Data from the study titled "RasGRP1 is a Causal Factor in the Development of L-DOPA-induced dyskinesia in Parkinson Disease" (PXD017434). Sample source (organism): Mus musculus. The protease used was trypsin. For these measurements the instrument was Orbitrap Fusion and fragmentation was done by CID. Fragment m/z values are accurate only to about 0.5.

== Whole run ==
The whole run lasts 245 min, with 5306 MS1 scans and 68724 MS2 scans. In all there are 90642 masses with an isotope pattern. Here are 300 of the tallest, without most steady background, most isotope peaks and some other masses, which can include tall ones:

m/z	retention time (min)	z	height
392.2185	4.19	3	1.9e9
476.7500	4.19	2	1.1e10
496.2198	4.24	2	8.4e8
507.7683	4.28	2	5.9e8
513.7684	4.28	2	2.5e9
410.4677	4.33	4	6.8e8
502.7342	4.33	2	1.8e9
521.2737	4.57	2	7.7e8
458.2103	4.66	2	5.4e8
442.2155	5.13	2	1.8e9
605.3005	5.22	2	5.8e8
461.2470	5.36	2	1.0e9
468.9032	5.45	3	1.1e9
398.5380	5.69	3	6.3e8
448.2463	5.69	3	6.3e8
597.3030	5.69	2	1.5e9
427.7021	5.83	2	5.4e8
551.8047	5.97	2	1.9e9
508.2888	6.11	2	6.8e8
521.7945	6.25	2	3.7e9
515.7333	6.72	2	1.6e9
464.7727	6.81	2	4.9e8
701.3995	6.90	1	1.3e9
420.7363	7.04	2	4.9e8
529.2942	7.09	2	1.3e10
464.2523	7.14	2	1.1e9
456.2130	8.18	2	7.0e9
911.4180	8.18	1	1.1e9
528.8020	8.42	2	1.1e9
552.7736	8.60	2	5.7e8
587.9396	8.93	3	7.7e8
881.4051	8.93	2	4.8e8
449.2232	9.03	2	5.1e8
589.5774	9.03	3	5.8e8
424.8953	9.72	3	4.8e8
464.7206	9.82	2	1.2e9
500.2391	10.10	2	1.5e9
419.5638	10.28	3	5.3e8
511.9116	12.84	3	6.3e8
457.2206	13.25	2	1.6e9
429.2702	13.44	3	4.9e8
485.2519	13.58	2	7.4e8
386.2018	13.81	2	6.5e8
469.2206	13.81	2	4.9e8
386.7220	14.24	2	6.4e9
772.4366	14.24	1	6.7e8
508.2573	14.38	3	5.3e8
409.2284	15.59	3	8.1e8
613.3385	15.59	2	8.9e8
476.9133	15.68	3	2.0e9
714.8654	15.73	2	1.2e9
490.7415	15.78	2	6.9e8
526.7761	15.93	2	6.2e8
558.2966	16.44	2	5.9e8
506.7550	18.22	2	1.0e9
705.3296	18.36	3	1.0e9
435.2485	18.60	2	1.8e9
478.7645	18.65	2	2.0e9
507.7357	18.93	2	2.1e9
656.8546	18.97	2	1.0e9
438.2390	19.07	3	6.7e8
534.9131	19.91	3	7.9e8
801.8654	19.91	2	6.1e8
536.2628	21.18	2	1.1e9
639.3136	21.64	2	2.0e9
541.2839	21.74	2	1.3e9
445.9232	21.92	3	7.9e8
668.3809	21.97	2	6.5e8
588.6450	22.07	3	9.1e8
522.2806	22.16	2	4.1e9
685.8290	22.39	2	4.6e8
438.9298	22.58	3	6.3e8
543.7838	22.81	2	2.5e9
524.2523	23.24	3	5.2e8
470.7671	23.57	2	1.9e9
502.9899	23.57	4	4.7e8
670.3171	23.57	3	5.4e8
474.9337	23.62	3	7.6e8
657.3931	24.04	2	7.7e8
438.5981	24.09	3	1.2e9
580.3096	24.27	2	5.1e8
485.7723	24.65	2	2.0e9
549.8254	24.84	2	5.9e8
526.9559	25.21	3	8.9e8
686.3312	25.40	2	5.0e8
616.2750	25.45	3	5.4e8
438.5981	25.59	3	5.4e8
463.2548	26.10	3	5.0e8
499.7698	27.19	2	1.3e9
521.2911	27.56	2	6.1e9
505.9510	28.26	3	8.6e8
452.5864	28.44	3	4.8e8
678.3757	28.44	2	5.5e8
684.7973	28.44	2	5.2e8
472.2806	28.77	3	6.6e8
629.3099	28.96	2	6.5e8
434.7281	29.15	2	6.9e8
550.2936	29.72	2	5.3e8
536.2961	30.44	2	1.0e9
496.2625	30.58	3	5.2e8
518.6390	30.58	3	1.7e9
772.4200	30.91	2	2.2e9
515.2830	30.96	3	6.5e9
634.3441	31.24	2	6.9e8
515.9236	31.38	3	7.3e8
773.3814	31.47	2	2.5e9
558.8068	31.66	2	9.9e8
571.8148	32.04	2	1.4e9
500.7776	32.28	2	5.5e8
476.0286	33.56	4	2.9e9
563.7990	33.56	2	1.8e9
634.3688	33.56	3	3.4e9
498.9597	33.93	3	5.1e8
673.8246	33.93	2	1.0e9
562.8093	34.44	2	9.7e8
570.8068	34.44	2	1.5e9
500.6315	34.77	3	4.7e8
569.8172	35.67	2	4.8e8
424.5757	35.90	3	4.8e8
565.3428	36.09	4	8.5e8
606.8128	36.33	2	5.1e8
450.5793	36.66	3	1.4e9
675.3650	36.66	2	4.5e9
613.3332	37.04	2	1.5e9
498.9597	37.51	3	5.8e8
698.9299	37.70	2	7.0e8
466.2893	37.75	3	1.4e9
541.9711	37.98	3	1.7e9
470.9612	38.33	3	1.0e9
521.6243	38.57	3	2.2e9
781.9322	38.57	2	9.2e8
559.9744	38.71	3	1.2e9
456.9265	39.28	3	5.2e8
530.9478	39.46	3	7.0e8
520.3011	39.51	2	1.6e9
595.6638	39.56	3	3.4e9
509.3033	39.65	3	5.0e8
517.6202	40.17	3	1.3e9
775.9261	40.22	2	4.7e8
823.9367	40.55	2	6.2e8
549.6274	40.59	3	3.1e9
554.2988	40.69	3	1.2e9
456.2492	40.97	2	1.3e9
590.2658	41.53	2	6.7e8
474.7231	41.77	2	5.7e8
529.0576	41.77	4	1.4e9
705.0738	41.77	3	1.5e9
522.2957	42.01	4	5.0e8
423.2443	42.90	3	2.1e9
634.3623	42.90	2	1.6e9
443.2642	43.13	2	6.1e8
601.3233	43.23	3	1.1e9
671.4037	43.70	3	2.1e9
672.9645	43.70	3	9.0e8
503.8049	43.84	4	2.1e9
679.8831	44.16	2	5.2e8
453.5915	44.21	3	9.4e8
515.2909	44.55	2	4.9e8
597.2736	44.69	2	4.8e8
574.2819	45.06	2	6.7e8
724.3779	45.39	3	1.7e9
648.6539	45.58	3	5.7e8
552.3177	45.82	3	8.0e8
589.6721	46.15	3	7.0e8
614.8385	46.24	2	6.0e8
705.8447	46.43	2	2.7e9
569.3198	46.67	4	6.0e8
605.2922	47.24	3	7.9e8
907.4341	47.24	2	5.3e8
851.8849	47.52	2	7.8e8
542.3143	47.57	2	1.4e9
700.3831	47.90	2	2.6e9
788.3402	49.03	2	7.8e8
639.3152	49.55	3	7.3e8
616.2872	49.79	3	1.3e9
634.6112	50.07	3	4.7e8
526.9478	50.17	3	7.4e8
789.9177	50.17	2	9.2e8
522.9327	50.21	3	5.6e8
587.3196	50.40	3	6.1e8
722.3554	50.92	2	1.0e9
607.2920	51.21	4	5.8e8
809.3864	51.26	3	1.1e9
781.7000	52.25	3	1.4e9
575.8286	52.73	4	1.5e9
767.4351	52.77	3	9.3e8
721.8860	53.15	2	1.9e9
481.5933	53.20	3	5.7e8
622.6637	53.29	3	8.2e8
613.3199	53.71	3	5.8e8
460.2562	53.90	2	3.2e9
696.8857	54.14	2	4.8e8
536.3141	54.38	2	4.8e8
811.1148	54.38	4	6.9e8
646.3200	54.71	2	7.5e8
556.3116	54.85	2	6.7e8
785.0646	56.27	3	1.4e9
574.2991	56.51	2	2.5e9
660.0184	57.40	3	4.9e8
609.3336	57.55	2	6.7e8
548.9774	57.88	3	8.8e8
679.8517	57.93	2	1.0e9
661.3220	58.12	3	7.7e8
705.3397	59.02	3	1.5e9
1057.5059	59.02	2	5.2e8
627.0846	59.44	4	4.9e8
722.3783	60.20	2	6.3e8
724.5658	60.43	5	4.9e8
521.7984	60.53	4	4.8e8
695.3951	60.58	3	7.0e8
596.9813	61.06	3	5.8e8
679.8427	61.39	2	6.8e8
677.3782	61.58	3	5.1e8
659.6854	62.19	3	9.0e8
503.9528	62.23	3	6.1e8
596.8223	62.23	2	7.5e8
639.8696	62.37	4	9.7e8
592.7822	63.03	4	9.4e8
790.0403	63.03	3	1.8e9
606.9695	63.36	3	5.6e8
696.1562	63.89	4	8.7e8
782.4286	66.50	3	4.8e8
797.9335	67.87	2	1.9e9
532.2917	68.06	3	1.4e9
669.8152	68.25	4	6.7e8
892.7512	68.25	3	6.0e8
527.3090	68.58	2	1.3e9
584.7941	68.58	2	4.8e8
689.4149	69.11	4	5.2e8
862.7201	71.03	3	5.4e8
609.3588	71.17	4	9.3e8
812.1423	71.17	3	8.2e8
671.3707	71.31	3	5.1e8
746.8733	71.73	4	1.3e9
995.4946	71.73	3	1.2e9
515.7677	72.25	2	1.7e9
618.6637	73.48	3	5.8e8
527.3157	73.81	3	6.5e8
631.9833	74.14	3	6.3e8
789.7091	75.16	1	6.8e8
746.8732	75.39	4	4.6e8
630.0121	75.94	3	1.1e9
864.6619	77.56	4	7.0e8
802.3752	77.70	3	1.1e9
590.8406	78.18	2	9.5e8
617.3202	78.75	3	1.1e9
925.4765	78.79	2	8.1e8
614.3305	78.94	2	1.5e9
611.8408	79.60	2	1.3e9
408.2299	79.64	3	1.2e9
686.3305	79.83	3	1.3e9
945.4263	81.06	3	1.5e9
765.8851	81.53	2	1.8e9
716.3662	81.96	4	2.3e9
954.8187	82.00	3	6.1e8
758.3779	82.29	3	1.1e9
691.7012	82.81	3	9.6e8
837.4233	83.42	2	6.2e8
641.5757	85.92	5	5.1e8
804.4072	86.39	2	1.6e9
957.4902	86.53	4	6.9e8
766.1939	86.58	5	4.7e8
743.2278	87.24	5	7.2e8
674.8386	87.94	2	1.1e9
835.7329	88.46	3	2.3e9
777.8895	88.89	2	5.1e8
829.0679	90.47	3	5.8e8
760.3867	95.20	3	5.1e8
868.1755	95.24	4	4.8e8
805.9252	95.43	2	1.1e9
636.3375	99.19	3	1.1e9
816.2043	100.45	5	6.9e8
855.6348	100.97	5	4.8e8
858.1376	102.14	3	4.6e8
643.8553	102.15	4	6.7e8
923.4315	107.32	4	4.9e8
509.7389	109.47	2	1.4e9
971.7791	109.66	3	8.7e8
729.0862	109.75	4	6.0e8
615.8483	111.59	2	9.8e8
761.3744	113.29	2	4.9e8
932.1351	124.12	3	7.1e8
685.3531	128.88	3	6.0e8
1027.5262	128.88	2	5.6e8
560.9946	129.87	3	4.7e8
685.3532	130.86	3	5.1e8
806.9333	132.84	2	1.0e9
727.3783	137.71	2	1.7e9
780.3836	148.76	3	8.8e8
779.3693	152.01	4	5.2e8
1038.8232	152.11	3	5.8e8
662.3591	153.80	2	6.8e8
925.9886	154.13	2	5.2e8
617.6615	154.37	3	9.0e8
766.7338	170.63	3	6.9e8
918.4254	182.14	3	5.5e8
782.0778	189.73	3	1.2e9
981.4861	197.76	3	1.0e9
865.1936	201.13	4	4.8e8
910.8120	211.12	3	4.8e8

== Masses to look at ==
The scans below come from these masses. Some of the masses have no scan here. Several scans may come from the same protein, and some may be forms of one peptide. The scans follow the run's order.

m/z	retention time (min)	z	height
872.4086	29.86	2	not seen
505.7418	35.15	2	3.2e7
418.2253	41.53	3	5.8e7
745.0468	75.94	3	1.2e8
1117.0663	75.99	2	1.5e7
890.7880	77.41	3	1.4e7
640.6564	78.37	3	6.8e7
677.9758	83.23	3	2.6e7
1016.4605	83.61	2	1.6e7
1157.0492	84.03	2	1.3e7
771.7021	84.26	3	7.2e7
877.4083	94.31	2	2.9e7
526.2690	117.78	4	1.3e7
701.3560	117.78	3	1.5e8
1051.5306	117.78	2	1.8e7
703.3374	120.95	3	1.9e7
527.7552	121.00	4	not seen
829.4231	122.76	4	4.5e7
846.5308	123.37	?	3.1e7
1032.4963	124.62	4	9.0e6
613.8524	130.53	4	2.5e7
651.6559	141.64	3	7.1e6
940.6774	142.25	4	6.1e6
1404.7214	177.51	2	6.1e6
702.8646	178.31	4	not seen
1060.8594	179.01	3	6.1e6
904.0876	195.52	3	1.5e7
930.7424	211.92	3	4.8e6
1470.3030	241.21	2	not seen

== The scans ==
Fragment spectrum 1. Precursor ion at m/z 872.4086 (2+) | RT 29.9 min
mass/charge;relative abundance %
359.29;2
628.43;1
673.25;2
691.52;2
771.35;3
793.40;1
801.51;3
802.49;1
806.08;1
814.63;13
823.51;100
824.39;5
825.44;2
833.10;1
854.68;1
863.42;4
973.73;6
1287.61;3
Peptide candidates: {"(tmt)-RLETEDTSGS(ph)PSR": "65%", "(tmt)-RLETEDTS(ph)GSPSR": "15%", "(tmt)-RLETEDT(ph)SGSPSR": "10%", "anything else": "10%"}
Localization is not certain.
What each peak is, assuming the first:
359.29  y3
628.43  b3
673.25  y7-H3PO4
771.35  y7
823.51  precursor-H3PO4^2
863.42  precursor-H2O^2
973.73  b6
1287.61  b10-H3PO4

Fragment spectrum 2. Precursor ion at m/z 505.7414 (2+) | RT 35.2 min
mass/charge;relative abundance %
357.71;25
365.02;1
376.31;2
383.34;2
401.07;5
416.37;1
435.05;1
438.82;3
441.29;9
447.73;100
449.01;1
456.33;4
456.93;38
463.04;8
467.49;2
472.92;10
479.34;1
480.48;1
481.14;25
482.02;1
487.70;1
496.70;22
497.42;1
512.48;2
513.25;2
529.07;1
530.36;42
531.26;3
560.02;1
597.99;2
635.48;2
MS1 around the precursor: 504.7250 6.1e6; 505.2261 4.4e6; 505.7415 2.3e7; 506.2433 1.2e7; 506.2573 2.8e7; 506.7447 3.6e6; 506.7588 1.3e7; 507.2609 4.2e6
Peptide candidates: unknown

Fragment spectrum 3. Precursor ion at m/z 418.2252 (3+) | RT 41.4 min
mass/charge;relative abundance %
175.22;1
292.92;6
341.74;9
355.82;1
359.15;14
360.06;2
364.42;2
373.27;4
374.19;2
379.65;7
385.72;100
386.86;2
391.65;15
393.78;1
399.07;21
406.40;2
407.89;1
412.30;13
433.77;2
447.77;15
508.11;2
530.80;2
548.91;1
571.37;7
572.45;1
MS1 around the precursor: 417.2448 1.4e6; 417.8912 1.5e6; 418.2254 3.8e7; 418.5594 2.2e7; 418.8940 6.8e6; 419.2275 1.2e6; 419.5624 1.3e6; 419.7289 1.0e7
Peptide candidates: {"(tmt)-ERVS(ph)LPSR": "75%", "(tmt)-ERVSLPS(ph)R": "15%"}
Localization is not certain.
What each peak is, assuming the first:
359.15  y3 or b1
385.72  precursor-H3PO4^3
391.65  b4^2
399.07  b5-H3PO4^2 or y7-H3PO4^2
412.30  precursor-H2O^3
447.77  y7^2 or b5^2
530.80  b7-H2O^2

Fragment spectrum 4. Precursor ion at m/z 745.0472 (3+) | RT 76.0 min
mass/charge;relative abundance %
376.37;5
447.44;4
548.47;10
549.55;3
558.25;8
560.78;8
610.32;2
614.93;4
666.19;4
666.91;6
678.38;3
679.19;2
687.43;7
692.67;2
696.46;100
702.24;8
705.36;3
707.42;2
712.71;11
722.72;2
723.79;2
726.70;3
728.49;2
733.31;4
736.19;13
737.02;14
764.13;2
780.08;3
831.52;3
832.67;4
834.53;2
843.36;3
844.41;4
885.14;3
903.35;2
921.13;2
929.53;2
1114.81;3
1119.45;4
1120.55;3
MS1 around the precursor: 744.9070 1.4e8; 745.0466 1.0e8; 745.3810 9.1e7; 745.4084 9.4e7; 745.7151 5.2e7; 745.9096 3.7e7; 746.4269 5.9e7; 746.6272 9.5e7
Peptide candidates: {"(tmt)-SHSS(ph)PSLNPDASPVTAK(tmt)": "60%", "(tmt)-SHS(ph)SPSLNPDASPVTAK(tmt)": "20%", "(tmt)-SHSSPS(ph)LNPDASPVTAK(tmt)": "15%", "(tmt)-S(ph)HSSPSLNPDASPVTAK(tmt)": "5%"}
Localization is not certain.
What each peak is, assuming the first:
376.37  y1
447.44  y2
548.47  y3
549.55  y3 isotope
558.25  y9^2
610.32  b4-H3PO4
614.93  y10^2
696.46  b12-H3PO4^2
702.24  b11^2
707.42  b5-H3PO4
712.71  precursor-H3PO4^3
831.52  y6
929.53  b16^2
1114.81  y9
1119.45  b8
1120.55  b8 isotope

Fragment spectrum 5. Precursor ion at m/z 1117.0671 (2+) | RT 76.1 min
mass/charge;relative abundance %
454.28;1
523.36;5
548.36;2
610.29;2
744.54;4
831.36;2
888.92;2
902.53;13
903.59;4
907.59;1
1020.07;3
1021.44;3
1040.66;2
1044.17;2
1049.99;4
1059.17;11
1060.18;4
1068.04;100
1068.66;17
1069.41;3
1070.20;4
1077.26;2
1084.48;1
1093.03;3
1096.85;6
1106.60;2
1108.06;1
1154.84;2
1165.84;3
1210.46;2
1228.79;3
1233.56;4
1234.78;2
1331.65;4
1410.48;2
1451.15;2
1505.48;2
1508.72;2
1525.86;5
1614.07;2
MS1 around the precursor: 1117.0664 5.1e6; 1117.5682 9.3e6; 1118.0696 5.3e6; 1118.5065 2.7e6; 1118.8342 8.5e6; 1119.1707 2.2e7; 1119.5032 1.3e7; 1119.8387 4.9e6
Peptide candidates: {"(tmt)-SHSS(ph)PSLNPDASPVTAK(tmt)": "55%", "(tmt)-SHS(ph)SPSLNPDASPVTAK(tmt)": "30%", "(tmt)-S(ph)HSSPSLNPDASPVTAK(tmt)": "5%", "(tmt)-SHSSPS(ph)LNPDASPVTAK(tmt)": "5%"}
Localization is not certain.
What each peak is, assuming the first:
454.28  b2
523.36  b3-H2O
548.36  y3
610.29  b4-H3PO4
744.54  y5
902.53  y7
903.59  y7 isotope
907.59  b7-H3PO4
1021.44  b8-H3PO4
1068.04  precursor-H3PO4^2
1228.79  y10
1233.56  b10-H3PO4
1331.65  b10
1525.86  y13

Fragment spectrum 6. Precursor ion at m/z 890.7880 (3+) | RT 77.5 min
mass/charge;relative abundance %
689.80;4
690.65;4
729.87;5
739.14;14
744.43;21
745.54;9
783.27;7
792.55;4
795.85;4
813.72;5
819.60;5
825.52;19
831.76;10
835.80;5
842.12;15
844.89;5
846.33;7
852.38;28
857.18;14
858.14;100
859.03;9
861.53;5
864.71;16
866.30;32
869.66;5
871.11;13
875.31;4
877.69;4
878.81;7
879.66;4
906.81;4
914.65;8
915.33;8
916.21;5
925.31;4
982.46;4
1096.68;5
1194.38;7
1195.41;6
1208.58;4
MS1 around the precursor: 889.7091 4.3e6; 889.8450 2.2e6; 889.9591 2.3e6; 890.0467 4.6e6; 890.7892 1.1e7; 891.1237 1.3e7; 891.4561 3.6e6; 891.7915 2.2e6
Peptide candidates: {"(tmt)-K(tmt)SHSS(ph)PSLNPDAS(ph)PVTAK(tmt)": "30%", "(tmt)-K(tmt)SHSSPS(ph)LNPDAS(ph)PVTAK(tmt)": "10%", "(tmt)-K(tmt)SHS(ph)SPSLNPDAS(ph)PVTAK(tmt)": "10%", "(tmt)-K(tmt)S(ph)HSSPSLNPDAS(ph)PVTAK(tmt)": "5%", "anything else": "45%"}
Localization is not certain.
What each peak is, assuming the first:
739.14  b9^2
744.43  y5
745.54  y5 isotope
795.85  b11-H3PO4^2
831.76  b12-H3PO4^2
844.89  b11^2
858.14  precursor-H3PO4^3
915.33  b13-H3PO4^2
982.46  y7
1096.68  y9-H3PO4

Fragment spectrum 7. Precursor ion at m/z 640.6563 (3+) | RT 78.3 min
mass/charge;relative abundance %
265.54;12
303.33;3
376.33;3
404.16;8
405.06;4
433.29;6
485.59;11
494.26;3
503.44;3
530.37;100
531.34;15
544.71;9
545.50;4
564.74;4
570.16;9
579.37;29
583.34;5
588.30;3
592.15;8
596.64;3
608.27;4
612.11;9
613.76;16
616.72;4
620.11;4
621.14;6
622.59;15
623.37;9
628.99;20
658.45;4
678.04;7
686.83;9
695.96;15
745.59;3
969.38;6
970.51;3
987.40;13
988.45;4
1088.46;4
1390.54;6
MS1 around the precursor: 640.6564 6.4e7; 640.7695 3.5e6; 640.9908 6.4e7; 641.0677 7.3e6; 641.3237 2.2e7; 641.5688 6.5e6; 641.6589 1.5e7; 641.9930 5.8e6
Peptide candidates: {"(tmt)-AMSTT(ph)SVTSSQPGK(tmt)": "50%", "(tmt)-AMSTTS(ph)VTSSQPGK(tmt)": "20%", "(tmt)-AMS(ph)TTSVTSSQPGK(tmt)": "15%", "(tmt)-AMST(ph)TSVTSSQPGK(tmt)": "10%"}
Localization is not certain.
What each peak is, assuming the first:
265.54  y3^2
376.33  y1
404.16  a2
433.29  y2
485.59  b7-H2O^2 or b7-NH3^2
494.26  b7^2
530.37  y3
531.34  y3 isotope
544.71  b8^2
579.37  b9-H2O^2
588.30  b9^2
658.45  y4
686.83  b11-H2O^2
695.96  b11^2 or y12-H3PO4^2
969.38  b7-H2O
970.51  b7-H2O isotope
987.40  b7
988.45  b7 isotope
1088.46  b8
1390.54  b11

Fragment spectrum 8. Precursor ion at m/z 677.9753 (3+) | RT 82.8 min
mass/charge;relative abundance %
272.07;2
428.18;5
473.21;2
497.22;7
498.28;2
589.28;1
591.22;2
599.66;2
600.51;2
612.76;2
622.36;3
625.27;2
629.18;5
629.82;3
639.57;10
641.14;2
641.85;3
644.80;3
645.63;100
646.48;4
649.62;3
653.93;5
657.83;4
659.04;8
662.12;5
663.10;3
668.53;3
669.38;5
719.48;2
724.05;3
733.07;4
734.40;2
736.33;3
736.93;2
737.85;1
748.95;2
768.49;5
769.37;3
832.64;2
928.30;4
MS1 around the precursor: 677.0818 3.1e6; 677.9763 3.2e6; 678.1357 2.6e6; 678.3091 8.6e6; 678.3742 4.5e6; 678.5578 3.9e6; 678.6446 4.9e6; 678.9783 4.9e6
Peptide candidates: {"(tmt)-ENPPS(ph)PPTS(ph)PAAPQPR": "60%", "(tmt)-ENPPSPPT(ph)S(ph)PAAPQPR": "20%", "(tmt)-ENPPS(ph)PPT(ph)SPAAPQPR": "5%"}
Localization is not certain.
What each peak is, assuming the first:
473.21  b2
497.22  y4
498.28  y4 isotope
639.57  b9-H2O^2 or y6
645.63  precursor-H3PO4^3

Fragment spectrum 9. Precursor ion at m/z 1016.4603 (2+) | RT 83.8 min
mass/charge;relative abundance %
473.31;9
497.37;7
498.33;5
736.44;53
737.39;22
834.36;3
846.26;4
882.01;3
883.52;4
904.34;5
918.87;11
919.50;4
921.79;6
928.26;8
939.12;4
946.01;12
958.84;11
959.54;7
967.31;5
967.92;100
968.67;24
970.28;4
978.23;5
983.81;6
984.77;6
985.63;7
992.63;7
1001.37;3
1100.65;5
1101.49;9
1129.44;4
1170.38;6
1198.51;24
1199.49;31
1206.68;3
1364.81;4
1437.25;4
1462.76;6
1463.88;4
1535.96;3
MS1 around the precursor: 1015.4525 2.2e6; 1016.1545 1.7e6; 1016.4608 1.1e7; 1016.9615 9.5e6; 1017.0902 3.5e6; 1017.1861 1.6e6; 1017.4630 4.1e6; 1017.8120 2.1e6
Peptide candidates: {"(tmt)-ENPPS(ph)PPTS(ph)PAAPQPR": "85%", "anything else": "15%"}
What each peak is:
473.31  b2
497.37  y4
736.44  y7 or b5-H3PO4
834.36  b5
967.92  precursor-H3PO4^2
1100.65  y11-H3PO4
1101.49  y10
1129.44  b8
1198.51  y11 or b9-H3PO4
1364.81  y13-H3PO4
1462.76  y13
1463.88  y13 isotope

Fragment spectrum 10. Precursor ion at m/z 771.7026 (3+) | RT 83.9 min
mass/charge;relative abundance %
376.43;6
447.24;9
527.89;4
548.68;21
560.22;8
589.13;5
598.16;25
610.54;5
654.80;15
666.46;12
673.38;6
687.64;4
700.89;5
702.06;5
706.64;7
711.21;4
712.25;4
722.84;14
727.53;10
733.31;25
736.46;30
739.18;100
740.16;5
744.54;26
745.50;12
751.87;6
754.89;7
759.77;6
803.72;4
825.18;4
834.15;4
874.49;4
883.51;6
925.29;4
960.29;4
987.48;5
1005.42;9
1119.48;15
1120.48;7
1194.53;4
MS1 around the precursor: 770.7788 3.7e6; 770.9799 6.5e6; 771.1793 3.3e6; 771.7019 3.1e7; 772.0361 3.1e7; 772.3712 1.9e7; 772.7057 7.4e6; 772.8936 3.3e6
Peptide candidates: {"(tmt)-SHSS(ph)PSLNPDAS(ph)PVTAK(tmt)": "65%", "(tmt)-SHS(ph)SPSLNPDAS(ph)PVTAK(tmt)": "20%", "(tmt)-S(ph)HSSPSLNPDAS(ph)PVTAK(tmt)": "15%"}
Localization is not certain.
What each peak is, assuming the first:
376.43  y1
447.24  y2
560.22  b8^2 or b9-H3PO4^2
598.16  y9^2
654.80  y10^2
666.46  b10^2 or y16^3
727.53  y5-NH3
736.46  b12-H3PO4^2
739.18  precursor-H3PO4^3
744.54  y5
745.50  y5 isotope
803.72  y13^2
883.51  b14^2
987.48  b7-H2O
1005.42  b7
1119.48  b8
1120.48  b8 isotope
1194.53  y9

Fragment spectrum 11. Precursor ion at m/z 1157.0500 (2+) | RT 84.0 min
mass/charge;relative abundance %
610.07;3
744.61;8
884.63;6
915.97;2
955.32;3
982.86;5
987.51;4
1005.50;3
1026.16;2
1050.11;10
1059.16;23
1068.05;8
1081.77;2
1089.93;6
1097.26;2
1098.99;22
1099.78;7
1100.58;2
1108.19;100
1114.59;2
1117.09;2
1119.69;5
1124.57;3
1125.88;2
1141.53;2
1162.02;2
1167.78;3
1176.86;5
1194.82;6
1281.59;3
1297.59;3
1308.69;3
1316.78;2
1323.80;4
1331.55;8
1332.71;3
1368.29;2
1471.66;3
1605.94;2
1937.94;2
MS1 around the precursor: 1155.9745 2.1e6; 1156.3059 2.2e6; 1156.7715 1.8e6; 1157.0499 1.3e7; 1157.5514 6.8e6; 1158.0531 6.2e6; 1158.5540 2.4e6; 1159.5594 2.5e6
Peptide candidates: {"(tmt)-SHSS(ph)PSLNPDAS(ph)PVTAK(tmt)": "65%", "(tmt)-SHS(ph)SPSLNPDAS(ph)PVTAK(tmt)": "15%", "(tmt)-S(ph)HSSPSLNPDAS(ph)PVTAK(tmt)": "15%"}
Localization is not certain.
What each peak is, assuming the first:
744.61  y5
884.63  y7-H3PO4
982.86  y7
987.51  b7-H2O
1005.50  b7
1108.19  precursor-H3PO4^2
1119.69  b8
1176.86  y9-H2O
1194.82  y9
1308.69  y10
1323.80  y11-H3PO4
1331.55  b10
1332.71  b10 isotope
1471.66  b12-H3PO4
1605.94  y13
1937.94  b16

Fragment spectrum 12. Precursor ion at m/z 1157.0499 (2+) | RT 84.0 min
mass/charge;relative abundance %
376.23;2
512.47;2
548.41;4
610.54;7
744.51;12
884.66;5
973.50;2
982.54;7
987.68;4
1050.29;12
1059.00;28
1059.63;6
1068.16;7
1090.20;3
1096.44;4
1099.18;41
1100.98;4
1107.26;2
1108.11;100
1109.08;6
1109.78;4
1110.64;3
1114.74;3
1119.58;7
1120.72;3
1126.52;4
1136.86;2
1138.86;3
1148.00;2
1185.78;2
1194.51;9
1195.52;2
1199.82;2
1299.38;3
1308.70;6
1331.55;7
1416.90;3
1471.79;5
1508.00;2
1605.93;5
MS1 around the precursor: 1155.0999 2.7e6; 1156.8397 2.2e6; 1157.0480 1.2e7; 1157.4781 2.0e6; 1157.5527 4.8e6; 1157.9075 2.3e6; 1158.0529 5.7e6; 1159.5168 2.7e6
Peptide candidates: {"(tmt)-SHSS(ph)PSLNPDAS(ph)PVTAK(tmt)": "70%", "(tmt)-S(ph)HSSPSLNPDAS(ph)PVTAK(tmt)": "10%", "(tmt)-SHS(ph)SPSLNPDAS(ph)PVTAK(tmt)": "10%"}
Localization is not certain.
What each peak is, assuming the first:
376.23  y1
548.41  y3
610.54  b4-H3PO4
744.51  y5
884.66  y7-H3PO4
982.54  y7
1108.11  precursor-H3PO4^2
1119.58  b8
1120.72  b8 isotope
1148.00  precursor-H2O^2
1194.51  y9
1195.52  y9 isotope
1308.70  y10
1331.55  b10
1471.79  b12-H3PO4
1508.00  y13-H3PO4
1605.93  y13

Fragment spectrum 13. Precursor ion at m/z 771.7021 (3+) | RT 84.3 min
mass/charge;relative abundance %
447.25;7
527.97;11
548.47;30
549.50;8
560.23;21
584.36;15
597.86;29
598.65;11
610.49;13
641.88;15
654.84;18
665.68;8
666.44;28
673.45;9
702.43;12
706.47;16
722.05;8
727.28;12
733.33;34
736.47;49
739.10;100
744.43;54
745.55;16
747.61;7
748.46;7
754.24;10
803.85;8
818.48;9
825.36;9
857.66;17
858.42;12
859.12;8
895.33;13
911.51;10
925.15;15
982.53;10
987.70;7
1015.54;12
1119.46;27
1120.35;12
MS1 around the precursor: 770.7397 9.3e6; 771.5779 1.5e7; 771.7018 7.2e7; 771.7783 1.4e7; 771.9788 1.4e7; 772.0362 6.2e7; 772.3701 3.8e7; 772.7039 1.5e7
Peptide candidates: {"(tmt)-SHSS(ph)PSLNPDAS(ph)PVTAK(tmt)": "65%", "(tmt)-SHS(ph)SPSLNPDAS(ph)PVTAK(tmt)": "15%", "(tmt)-S(ph)HSSPSLNPDAS(ph)PVTAK(tmt)": "10%", "(tmt)-SHSSPS(ph)LNPDAS(ph)PVTAK(tmt)": "5%"}
Localization is not certain.
What each peak is, assuming the first:
447.25  y2
548.47  y3
560.23  b8^2 or b9-H3PO4^2
597.86  y9^2
654.84  y10^2
666.44  b10^2 or y16^3
736.47  b12-H3PO4^2
739.10  precursor-H3PO4^3
744.43  y5
745.55  y5 isotope
803.85  y13^2
911.51  y6
982.53  y7
1119.46  b8
1120.35  b8 isotope

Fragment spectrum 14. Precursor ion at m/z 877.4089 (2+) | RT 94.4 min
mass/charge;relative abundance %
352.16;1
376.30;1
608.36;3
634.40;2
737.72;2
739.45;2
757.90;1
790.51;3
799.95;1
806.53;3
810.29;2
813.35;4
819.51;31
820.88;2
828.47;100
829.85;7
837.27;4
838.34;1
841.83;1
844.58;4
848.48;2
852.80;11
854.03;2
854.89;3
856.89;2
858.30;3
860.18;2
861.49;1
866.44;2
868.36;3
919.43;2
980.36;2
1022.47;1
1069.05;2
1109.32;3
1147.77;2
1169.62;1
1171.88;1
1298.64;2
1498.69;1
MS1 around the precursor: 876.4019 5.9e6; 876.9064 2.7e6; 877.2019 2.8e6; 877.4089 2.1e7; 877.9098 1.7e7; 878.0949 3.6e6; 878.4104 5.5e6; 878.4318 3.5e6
Peptide candidates: {"(tmt)-QEFSS(ph)EEMTK(tmt)": "60%", "(tmt)-QEFS(ph)SEEMTK(tmt)": "40%"}
Localization is not certain.
What each peak is, assuming the first:
376.30  y1
608.36  y3
634.40  b3
790.51  b5-H3PO4
828.47  precursor-H3PO4^2
848.48  y5-H2O
866.44  y5
868.36  precursor-H2O^2
919.43  b6-H3PO4
1022.47  y7-H3PO4
1169.62  y8-H3PO4
1298.64  y9-H3PO4

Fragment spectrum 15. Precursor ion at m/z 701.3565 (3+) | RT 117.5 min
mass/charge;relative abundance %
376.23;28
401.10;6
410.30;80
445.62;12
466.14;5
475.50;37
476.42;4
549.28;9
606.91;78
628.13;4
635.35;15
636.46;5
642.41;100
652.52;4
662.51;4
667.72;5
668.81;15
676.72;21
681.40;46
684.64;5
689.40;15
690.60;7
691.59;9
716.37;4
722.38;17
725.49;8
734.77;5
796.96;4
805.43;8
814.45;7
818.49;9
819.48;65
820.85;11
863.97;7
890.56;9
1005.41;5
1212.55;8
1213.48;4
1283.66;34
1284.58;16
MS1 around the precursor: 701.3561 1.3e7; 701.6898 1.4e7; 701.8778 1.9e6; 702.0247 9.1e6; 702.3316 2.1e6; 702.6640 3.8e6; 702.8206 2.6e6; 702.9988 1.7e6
Peptide candidates: {"(tmt)-LHQVY(ph)FDAPSC(cam)VK(tmt)": "99%"}
What each peak is:
376.23  y1
410.30  y5^2
445.62  y6^2
475.50  y2 or b5^2
549.28  b6^2
606.91  b7^2
635.35  y3
636.46  y3 isotope
642.41  b8^2
689.40  b4-H2O or y9-H2O^2
722.38  y4
725.49  b10-H2O^2
805.43  b11-H2O^2
814.45  b11^2
819.48  y5
863.97  b12^2
890.56  y6
1005.41  y7
1212.55  b7
1213.48  b7 isotope
1283.66  b8
1284.58  b8 isotope

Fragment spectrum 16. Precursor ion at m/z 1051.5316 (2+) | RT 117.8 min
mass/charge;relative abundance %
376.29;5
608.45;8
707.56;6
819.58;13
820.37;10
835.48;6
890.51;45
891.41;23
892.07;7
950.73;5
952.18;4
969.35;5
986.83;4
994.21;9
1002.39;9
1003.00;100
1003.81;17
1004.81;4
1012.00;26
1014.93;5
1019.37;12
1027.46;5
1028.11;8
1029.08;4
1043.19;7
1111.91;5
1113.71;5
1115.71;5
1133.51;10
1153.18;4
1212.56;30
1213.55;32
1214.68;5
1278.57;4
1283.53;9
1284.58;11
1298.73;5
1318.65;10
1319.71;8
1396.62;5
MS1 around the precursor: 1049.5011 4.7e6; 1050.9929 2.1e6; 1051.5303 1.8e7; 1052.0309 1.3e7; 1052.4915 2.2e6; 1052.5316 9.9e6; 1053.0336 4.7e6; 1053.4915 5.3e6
Same neutral mass as scan 15, in a different charge state and at about the same time. Recurring here: scan 15's b7, b8, y1, y5 and y6.
Peptide candidates: {"(tmt)-LHQVY(ph)FDAPSC(cam)VK(tmt)": "99%"}
What each peak is:
376.29  y1
608.45  b3
707.56  b4
819.58  y5
890.51  y6
891.41  y6 isotope
950.73  b5
1212.56  b7
1283.53  b8

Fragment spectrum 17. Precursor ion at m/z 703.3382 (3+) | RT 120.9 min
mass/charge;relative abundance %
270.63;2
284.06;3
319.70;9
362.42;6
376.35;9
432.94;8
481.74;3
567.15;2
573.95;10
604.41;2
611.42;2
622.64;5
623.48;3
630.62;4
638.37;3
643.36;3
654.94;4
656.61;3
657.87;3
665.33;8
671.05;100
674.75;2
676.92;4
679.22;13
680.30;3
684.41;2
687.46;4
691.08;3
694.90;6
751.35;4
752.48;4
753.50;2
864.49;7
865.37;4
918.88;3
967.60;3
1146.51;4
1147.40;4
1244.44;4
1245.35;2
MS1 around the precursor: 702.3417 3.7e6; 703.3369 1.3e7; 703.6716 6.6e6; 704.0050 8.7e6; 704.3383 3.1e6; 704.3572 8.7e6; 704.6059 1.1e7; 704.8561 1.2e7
Peptide candidates: {"(tmt)-EAHAILPMQFHS(ph)FDR": "99%"}
What each peak is:
319.70  b4^2
376.35  b5^2
432.94  b6^2
567.15  b3
573.95  y9-H3PO4^2 or y8^2
622.64  y9^2
638.37  b4
643.36  y5-H3PO4
671.05  precursor-H3PO4^3
679.22  y10^2
684.41  b10^2
751.35  b5
864.49  b6
865.37  b6 isotope
967.60  b14^2
1146.51  y9-H3PO4
1244.44  y9
1245.35  y9 isotope

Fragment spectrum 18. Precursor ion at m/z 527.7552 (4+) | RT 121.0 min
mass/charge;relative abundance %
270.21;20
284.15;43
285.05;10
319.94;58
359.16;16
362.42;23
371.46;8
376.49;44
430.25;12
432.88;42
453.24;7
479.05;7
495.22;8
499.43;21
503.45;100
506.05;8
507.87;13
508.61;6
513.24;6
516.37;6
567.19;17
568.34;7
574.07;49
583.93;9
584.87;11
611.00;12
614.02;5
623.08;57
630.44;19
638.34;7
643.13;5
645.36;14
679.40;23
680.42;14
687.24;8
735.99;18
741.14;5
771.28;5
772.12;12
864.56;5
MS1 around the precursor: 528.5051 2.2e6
The same neutral mass as scan 17, in a different charge state and at about the same time. Shared peaks include scan 17's b3, b4, b4^2, b5^2, b6, b6^2, y9^2 and y10^2.
Peptide candidates: {"(tmt)-EAHAILPMQFHS(ph)FDR": "99%"}
What each peak is:
284.15  b3^2
319.94  b4^2
359.16  b1
376.49  b5^2
430.25  b2
432.88  b6^2
453.24  y10^3
503.45  precursor-H3PO4^4
506.05  y4-H3PO4
567.19  b3
568.34  b3 isotope
574.07  y8^2 or y9-H3PO4^2
583.93  y14^3
611.00  b9^2
623.08  y9^2
630.44  y10-H3PO4^2
638.34  b4
643.13  y5-H3PO4
645.36  b14^3
679.40  y10^2
735.99  y11^2
741.14  y5
771.28  y12^2
864.56  b6

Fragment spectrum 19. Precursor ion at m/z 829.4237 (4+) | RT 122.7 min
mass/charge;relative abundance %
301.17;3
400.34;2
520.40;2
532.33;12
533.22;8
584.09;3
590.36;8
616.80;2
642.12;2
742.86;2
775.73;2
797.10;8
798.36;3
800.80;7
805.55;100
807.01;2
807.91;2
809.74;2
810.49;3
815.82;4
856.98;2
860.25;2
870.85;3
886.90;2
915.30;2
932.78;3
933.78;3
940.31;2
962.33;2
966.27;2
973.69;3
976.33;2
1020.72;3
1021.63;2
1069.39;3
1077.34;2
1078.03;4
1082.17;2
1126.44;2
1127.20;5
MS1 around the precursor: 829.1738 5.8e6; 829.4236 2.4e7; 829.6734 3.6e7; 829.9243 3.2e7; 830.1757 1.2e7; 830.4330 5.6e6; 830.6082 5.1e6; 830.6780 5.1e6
Peptide candidates: {"(tmt)-AVPNVDAGSIISDTERS(ph)DDGK(tmt)ESGK(tmt)": "35%", "(tmt)-AVPNVDAGSIIS(ph)DTERSDDGK(tmt)ESGK(tmt)": "20%", "(tmt)-AVPNVDAGSIISDT(ph)ERSDDGK(tmt)ESGK(tmt)": "20%", "(tmt)-AVPNVDAGS(ph)IISDTERSDDGK(tmt)ESGK(tmt)": "15%"}
Localization is not certain.
What each peak is, assuming the first:
301.17  b1
532.33  y6^2
1126.44  b19^2

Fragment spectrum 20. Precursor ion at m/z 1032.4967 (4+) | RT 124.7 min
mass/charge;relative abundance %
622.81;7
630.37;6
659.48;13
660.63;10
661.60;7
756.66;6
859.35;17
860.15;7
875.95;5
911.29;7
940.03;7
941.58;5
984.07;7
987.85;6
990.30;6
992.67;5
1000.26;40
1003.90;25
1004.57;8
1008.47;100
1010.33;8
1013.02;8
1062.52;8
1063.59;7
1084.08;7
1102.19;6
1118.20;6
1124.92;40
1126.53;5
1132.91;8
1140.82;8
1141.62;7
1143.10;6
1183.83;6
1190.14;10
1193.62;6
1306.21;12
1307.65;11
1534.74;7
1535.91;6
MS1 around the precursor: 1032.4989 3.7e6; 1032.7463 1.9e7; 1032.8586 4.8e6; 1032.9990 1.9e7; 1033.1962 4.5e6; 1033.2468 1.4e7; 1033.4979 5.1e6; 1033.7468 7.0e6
Peptide candidates: {"(tmt)-TSPDTDSEMLIDQS(ph)PSDDK(tmt)GHTEENLSPVSK(tmt)": "60%", "(tmt)-TSPDTDSEMLIDQSPSDDK(tmt)GHTEENLS(ph)PVSK(tmt)": "15%", "(tmt)-TSPDTDSEMLIDQSPS(ph)DDK(tmt)GHTEENLSPVSK(tmt)": "10%", "(tmt)-TSPDTDSEMLIDQSPSDDK(tmt)GHT(ph)EENLSPVSK(tmt)": "5%"}
Localization is not certain.
What each peak is, assuming the first:
630.37  b4
659.48  y4
1000.26  y14^2
1008.47  precursor-H3PO4^4
1062.52  b8
1140.82  y17-H2O^2
1193.62  b9
1534.74  b12
1535.91  b12 isotope

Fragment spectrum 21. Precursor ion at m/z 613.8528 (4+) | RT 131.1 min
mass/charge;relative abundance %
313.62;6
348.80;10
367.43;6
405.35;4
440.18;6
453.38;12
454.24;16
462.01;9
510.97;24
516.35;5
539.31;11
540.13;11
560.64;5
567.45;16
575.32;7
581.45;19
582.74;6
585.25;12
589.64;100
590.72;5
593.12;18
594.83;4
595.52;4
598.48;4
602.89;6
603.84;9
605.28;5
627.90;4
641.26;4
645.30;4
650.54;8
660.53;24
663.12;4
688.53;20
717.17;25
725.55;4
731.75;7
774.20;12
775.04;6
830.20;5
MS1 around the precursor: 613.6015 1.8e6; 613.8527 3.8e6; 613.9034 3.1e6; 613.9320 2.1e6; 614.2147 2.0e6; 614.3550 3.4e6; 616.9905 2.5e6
Peptide candidates: none found

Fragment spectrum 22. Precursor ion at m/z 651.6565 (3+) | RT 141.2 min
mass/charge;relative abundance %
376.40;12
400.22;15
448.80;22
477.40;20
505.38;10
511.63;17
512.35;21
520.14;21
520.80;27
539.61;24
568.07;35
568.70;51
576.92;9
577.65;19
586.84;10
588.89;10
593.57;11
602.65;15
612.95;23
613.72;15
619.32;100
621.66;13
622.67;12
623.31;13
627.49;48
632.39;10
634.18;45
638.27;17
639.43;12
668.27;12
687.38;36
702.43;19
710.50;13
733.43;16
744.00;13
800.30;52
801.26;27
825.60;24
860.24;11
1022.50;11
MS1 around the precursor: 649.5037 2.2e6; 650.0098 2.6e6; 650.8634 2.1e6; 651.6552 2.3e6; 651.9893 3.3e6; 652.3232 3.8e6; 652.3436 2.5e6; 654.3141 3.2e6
Peptide candidates: {"(tmt)-AVPNVDAGSIIS(ph)DTER": "50%", "(tmt)-AVPNVDAGSIISDT(ph)ER": "40%"}
Localization is not certain.
What each peak is, assuming the first:
400.22  b2
477.40  b8^2
520.14  y4
577.65  b10^2
619.32  precursor-H3PO4^3
634.18  b11^2
668.27  b12-H3PO4^2
687.38  y5
702.43  y6-H3PO4
710.50  b5
800.30  y6
801.26  y6 isotope
825.60  b14^2 or b6
1022.50  b9-H2O

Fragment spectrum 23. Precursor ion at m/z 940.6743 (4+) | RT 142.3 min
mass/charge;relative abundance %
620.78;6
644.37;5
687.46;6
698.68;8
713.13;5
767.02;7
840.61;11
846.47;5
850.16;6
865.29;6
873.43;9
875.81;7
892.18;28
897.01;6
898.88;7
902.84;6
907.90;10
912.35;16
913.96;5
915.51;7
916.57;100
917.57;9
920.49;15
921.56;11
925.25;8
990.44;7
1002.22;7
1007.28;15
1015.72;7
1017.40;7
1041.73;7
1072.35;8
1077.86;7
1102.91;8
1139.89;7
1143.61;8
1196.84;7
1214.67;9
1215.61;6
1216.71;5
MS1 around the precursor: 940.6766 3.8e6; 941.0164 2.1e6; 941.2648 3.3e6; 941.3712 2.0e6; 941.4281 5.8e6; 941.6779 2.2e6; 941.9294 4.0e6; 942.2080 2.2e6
Peptide candidates: {"(tmt)-DSVLSYTSVRSNSSYLGSDEM(ox)GSGDELPC(cam)DMR": "30%", "(tmt)-RAEMNGLAAQGRYEGS(ph)GDGGAAAQS(ph)LYIANHAY selected as M+1": "10%", "anything else": "60%"}
The evidence is split between these peptides.
What each peak is, assuming the first:
644.37  b4
916.57  y25-H2O^3
920.49  y7
921.56  y7 isotope
1017.40  y8-H2O

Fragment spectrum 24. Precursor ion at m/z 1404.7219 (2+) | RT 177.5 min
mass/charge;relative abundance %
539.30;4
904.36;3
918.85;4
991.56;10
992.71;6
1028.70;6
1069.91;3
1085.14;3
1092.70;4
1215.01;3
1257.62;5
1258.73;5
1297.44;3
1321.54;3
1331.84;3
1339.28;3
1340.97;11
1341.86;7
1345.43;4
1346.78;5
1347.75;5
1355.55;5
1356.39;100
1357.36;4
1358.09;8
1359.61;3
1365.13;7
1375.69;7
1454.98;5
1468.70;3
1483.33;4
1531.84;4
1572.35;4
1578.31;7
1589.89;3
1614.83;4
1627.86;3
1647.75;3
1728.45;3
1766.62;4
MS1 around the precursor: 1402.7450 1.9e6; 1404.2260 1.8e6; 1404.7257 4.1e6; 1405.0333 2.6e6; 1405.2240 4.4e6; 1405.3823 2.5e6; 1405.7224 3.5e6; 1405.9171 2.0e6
Peptide candidates: {"(tmt)-IGS(ph)TTNPFLDIPHDPNAAVYK(tmt)": "25%", "(tmt)-IGSTT(ph)NPFLDIPHDPNAAVYK(tmt)": "15%", "(tmt)-IGST(ph)TNPFLDIPHDPNAAVYK(tmt)": "15%", "anything else": "45%"}
Localization is not certain.
What each peak is, assuming the first:
991.56  y7
992.71  y7 isotope
1257.62  b10-H3PO4
1258.73  b10-H3PO4 isotope
1340.97  y10
1341.86  y10 isotope
1355.55  b10
1468.70  b11

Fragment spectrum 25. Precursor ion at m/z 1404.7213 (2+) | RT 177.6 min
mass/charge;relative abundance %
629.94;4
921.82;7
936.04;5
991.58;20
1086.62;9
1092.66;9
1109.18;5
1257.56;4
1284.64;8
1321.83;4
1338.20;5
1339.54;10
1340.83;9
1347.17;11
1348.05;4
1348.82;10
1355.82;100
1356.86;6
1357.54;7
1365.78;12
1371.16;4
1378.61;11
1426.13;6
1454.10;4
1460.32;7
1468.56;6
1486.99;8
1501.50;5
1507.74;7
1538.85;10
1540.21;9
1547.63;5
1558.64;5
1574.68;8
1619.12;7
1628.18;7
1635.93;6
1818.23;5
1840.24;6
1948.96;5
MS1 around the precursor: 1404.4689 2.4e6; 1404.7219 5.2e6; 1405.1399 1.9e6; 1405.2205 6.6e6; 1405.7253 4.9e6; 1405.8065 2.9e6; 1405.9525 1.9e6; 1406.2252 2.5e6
Peptide candidates: {"(tmt)-IGS(ph)TTNPFLDIPHDPNAAVYK(tmt)": "25%", "(tmt)-IGST(ph)TNPFLDIPHDPNAAVYK(tmt)": "15%", "(tmt)-IGSTT(ph)NPFLDIPHDPNAAVYK(tmt)": "15%", "anything else": "45%"}
Localization is not certain.
What each peak is, assuming the first:
991.58  y7
1257.56  b10-H3PO4
1340.83  y10

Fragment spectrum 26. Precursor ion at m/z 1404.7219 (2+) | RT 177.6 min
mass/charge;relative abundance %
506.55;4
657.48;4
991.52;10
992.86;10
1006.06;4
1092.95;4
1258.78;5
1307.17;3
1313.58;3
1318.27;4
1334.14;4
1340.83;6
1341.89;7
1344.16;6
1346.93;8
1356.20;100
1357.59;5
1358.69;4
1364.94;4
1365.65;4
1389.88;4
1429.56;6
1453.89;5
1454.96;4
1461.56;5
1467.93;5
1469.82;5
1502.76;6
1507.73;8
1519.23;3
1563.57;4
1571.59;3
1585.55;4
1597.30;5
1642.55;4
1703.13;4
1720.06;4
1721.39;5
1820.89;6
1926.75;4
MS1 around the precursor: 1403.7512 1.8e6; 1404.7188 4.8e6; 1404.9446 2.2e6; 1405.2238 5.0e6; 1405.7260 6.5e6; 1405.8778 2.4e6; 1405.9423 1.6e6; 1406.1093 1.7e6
Peptide candidates: {"(tmt)-IGS(ph)TTNPFLDIPHDPNAAVYK(tmt)": "40%", "(tmt)-IGSTT(ph)NPFLDIPHDPNAAVYK(tmt)": "25%", "(tmt)-IGST(ph)TNPFLDIPHDPNAAVYK(tmt)": "25%"}
Localization is not certain.
What each peak is, assuming the first:
991.52  y7
1340.83  y10
1356.20  precursor-H3PO4^2
1453.89  y11
1454.96  y11 isotope
1467.93  b12-H3PO4
1703.13  b13
1720.06  b14-H3PO4

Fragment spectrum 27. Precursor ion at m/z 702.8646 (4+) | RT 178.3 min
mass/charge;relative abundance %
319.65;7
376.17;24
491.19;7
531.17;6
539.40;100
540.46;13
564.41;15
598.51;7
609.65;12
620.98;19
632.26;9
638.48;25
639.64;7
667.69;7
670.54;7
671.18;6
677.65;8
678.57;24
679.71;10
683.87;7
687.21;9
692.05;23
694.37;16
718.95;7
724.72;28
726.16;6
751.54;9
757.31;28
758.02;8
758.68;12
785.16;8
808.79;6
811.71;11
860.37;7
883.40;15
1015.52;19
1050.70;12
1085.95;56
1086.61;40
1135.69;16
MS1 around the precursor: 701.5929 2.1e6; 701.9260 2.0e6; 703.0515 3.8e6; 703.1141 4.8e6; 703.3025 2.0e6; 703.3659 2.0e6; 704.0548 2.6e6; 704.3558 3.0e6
Peptide candidates: {"(tmt)-IGS(ph)TTNPFLDIPHDPNAAVYK(tmt)": "45%", "(tmt)-IGST(ph)TNPFLDIPHDPNAAVYK(tmt)": "25%", "(tmt)-IGSTT(ph)NPFLDIPHDPNAAVYK(tmt)": "20%"}
Localization is not certain.
What each peak is, assuming the first:
319.65  y3^2
376.17  y1
539.40  y2
540.46  y2 isotope
564.41  b8^2
620.98  b9^2
638.48  y3
639.64  y3 isotope
726.16  b11-H2O^2
785.16  y12^2
860.37  b14-H3PO4^2
883.40  b6
1050.70  b17^2
1085.95  b18^2
1135.69  b19^2

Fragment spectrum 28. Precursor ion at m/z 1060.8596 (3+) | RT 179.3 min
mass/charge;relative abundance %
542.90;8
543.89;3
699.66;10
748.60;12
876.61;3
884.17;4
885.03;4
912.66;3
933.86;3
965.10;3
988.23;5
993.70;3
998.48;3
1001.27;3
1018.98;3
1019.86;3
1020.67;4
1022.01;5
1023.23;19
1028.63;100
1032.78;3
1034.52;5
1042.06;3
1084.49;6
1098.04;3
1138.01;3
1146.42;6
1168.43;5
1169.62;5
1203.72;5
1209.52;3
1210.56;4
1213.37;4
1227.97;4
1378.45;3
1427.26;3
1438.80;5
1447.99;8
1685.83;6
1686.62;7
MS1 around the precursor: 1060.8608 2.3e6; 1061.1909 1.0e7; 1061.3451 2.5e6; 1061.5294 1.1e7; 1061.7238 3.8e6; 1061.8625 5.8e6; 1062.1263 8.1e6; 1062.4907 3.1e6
Peptide candidates: {"(tmt)-VVTEK(tmt)S(ph)PTDWALFTYEGNSNDIR": "85%", "anything else": "15%"}
What each peak is:
542.90  b6-H3PO4^2
699.66  b9-H3PO4^2
748.60  b9^2
1028.63  precursor-H3PO4^3
1034.52  y18-H3PO4^2
1168.43  y10
1203.72  b16^2
1213.37  y19-H3PO4^2
1685.83  y14

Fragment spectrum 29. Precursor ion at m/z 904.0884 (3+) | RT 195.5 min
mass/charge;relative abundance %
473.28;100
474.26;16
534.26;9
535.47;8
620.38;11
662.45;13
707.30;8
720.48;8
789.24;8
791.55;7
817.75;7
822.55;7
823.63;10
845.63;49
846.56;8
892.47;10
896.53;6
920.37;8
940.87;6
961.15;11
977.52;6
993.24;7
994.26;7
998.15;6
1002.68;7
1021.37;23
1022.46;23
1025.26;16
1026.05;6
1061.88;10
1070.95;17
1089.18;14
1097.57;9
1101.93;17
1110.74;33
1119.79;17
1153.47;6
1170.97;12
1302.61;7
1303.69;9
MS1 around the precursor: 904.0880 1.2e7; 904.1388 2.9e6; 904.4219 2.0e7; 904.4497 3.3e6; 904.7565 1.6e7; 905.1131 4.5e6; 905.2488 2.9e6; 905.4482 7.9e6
Peptide candidates: {"(ac)-SLQYGAEETPLAGSY(ph)GAADSFPK(tmt)": "40%", "(ac)-SLQYGAEETPLAGS(ph)YGAADSFPK(tmt)": "35%", "(ac)-SLQYGAEET(ph)PLAGSYGAADSFPK(tmt)": "15%", "(ac)-SLQYGAEETPLAGSYGAADS(ph)FPK(tmt)": "5%"}
Localization is not certain.
What each peak is, assuming the first:
473.28  y2
474.26  y2 isotope
534.26  b4
620.38  y3
662.45  b6
707.30  y4
791.55  b7
822.55  y5
845.63  y14^2 or b15^2
920.37  b8
1002.68  b19^2
1021.37  b9 or y8
1025.26  y17^2
1089.18  y19^2
1110.74  b21-H2O^2
1119.79  b21^2
1170.97  y20^2
1302.61  b12

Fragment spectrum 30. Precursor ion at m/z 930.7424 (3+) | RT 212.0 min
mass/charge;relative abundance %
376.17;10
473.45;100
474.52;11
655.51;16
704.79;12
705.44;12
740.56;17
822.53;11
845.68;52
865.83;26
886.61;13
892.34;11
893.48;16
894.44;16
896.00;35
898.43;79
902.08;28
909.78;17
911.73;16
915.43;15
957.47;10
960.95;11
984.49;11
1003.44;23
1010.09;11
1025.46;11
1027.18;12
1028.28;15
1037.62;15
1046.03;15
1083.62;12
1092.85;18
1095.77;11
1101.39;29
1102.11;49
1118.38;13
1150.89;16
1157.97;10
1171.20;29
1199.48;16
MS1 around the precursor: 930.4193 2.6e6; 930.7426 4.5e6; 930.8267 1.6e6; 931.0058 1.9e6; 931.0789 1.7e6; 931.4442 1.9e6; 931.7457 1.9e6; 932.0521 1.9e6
Peptide candidates: {"(ac)-S(ph)LQYGAEETPLAGS(ph)YGAADSFPK(tmt)": "50%", "(ac)-S(ph)LQYGAEETPLAGSY(ph)GAADSFPK(tmt)": "15%", "(ac)-SLQY(ph)GAEETPLAGS(ph)YGAADSFPK(tmt)": "10%", "(ac)-SLQYGAEET(ph)PLAGS(ph)YGAADSFPK(tmt)": "5%", "anything else": "20%"}
Localization is not certain.
What each peak is, assuming the first:
376.17  y1
473.45  y2
474.52  y2 isotope
704.79  y11^2
740.56  y12^2
822.53  y5
845.68  y14^2
893.48  y6
896.00  y15^2
898.43  precursor-H3PO4^3
911.73  y16-H3PO4^2
1003.44  b9-H3PO4 or y8-H2O
1025.46  y17^2
1101.39  b9

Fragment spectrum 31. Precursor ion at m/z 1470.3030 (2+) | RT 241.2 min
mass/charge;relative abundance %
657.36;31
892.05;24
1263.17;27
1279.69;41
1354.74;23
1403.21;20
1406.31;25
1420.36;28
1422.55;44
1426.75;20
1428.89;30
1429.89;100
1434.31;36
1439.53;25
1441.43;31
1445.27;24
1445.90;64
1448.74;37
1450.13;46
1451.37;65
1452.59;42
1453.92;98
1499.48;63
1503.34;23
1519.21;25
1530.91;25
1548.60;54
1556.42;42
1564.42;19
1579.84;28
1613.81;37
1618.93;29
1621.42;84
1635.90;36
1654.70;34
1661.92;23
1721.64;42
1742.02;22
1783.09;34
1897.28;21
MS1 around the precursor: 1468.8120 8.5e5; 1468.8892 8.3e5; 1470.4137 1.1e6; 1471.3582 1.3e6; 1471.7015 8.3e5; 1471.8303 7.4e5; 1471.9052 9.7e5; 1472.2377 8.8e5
Peptide candidates: no reliable match

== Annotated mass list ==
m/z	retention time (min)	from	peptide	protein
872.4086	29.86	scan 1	(tmt)-RLETEDTSGS(ph)PSR (site uncertain)	Lmnb2
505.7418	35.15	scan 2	unknown	-
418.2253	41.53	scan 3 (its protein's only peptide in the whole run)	(tmt)-ERVS(ph)LPSR (site uncertain)	Tpra1 (rests on one peptide)
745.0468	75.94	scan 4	(tmt)-SHSS(ph)PSLNPDASPVTAK(tmt) (site uncertain)	Psd3
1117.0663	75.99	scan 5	(tmt)-SHSS(ph)PSLNPDASPVTAK(tmt) (site uncertain)	Psd3
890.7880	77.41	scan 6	(tmt)-K(tmt)SHSS(ph)PSLNPDAS(ph)PVTAK(tmt) (only a guess)	Psd3, if the peptide is right
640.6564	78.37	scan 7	(tmt)-AMSTT(ph)SVTSSQPGK(tmt) (site uncertain)	Dbnl
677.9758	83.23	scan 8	(tmt)-ENPPS(ph)PPTS(ph)PAAPQPR (site uncertain)	Sfr1
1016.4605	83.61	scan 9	(tmt)-ENPPS(ph)PPTS(ph)PAAPQPR	Sfr1
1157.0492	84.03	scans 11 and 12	(tmt)-SHSS(ph)PSLNPDAS(ph)PVTAK(tmt) (site uncertain)	Psd3
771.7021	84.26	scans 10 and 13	(tmt)-SHSS(ph)PSLNPDAS(ph)PVTAK(tmt) (site uncertain)	Psd3
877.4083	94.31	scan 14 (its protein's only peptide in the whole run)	(tmt)-QEFSS(ph)EEMTK(tmt) (site uncertain)	Vcam1 (rests on one peptide)
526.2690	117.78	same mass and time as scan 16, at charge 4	(tmt)-LHQVY(ph)FDAPSC(cam)VK(tmt)	Syp
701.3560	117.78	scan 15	(tmt)-LHQVY(ph)FDAPSC(cam)VK(tmt)	Syp
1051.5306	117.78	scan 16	(tmt)-LHQVY(ph)FDAPSC(cam)VK(tmt)	Syp
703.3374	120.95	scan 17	(tmt)-EAHAILPMQFHS(ph)FDR	Nbea
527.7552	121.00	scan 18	(tmt)-EAHAILPMQFHS(ph)FDR	Nbea
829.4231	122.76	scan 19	(tmt)-AVPNVDAGSIISDTERS(ph)DDGK(tmt)ESGK(tmt) (site uncertain)	Nbea
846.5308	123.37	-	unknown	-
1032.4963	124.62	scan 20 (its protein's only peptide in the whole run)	(tmt)-TSPDTDSEMLIDQS(ph)PSDDK(tmt)GHTEENLSPVSK(tmt) (site uncertain)	Fam169a (rests on one peptide)
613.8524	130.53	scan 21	unknown	-
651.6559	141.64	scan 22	(tmt)-AVPNVDAGSIIS(ph)DTER (site uncertain)	Nbea
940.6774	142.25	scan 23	(tmt)-DSVLSYTSVRSNSSYLGSDEM(ox)GSGDELPC(cam)DMR (only a guess)	-
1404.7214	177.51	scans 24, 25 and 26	(tmt)-IGS(ph)TTNPFLDIPHDPNAAVYK(tmt) (site uncertain)	Psd3
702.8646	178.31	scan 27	(tmt)-IGS(ph)TTNPFLDIPHDPNAAVYK(tmt) (site uncertain)	Psd3
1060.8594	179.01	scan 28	(tmt)-VVTEK(tmt)S(ph)PTDWALFTYEGNSNDIR	Dbnl
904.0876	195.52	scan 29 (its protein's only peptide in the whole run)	(ac)-SLQYGAEETPLAGSY(ph)GAADSFPK(tmt) (site uncertain)	Rragc (rests on one peptide)
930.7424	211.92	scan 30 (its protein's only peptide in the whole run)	(ac)-S(ph)LQYGAEETPLAGS(ph)YGAADSFPK(tmt) (site uncertain)	Rragc (rests on one peptide)
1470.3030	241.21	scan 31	unknown	-

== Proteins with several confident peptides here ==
- Scans 4, 5, 10, 11, 12, 13, 26 and 27: 2 peptides of PH and SEC7 domain-containing protein 3 (Psd3, Q2PFD7). These scans cover residues 757-777 and 998-1014 of its 1037 residues. Scans 6, 24 and 25 may belong here too.
- Scans 7 and 28: 2 peptides of Drebrin-like protein (Dbnl, Q62418). These scans cover residues 19-41 and 275-288 of its 436 residues.
- Scans 17, 18, 19 and 22: 3 peptides of Neurobeachin (Nbea, Q9EPN1). These scans cover residues 1241-1265 and 1765-1779 of its 2936 residues.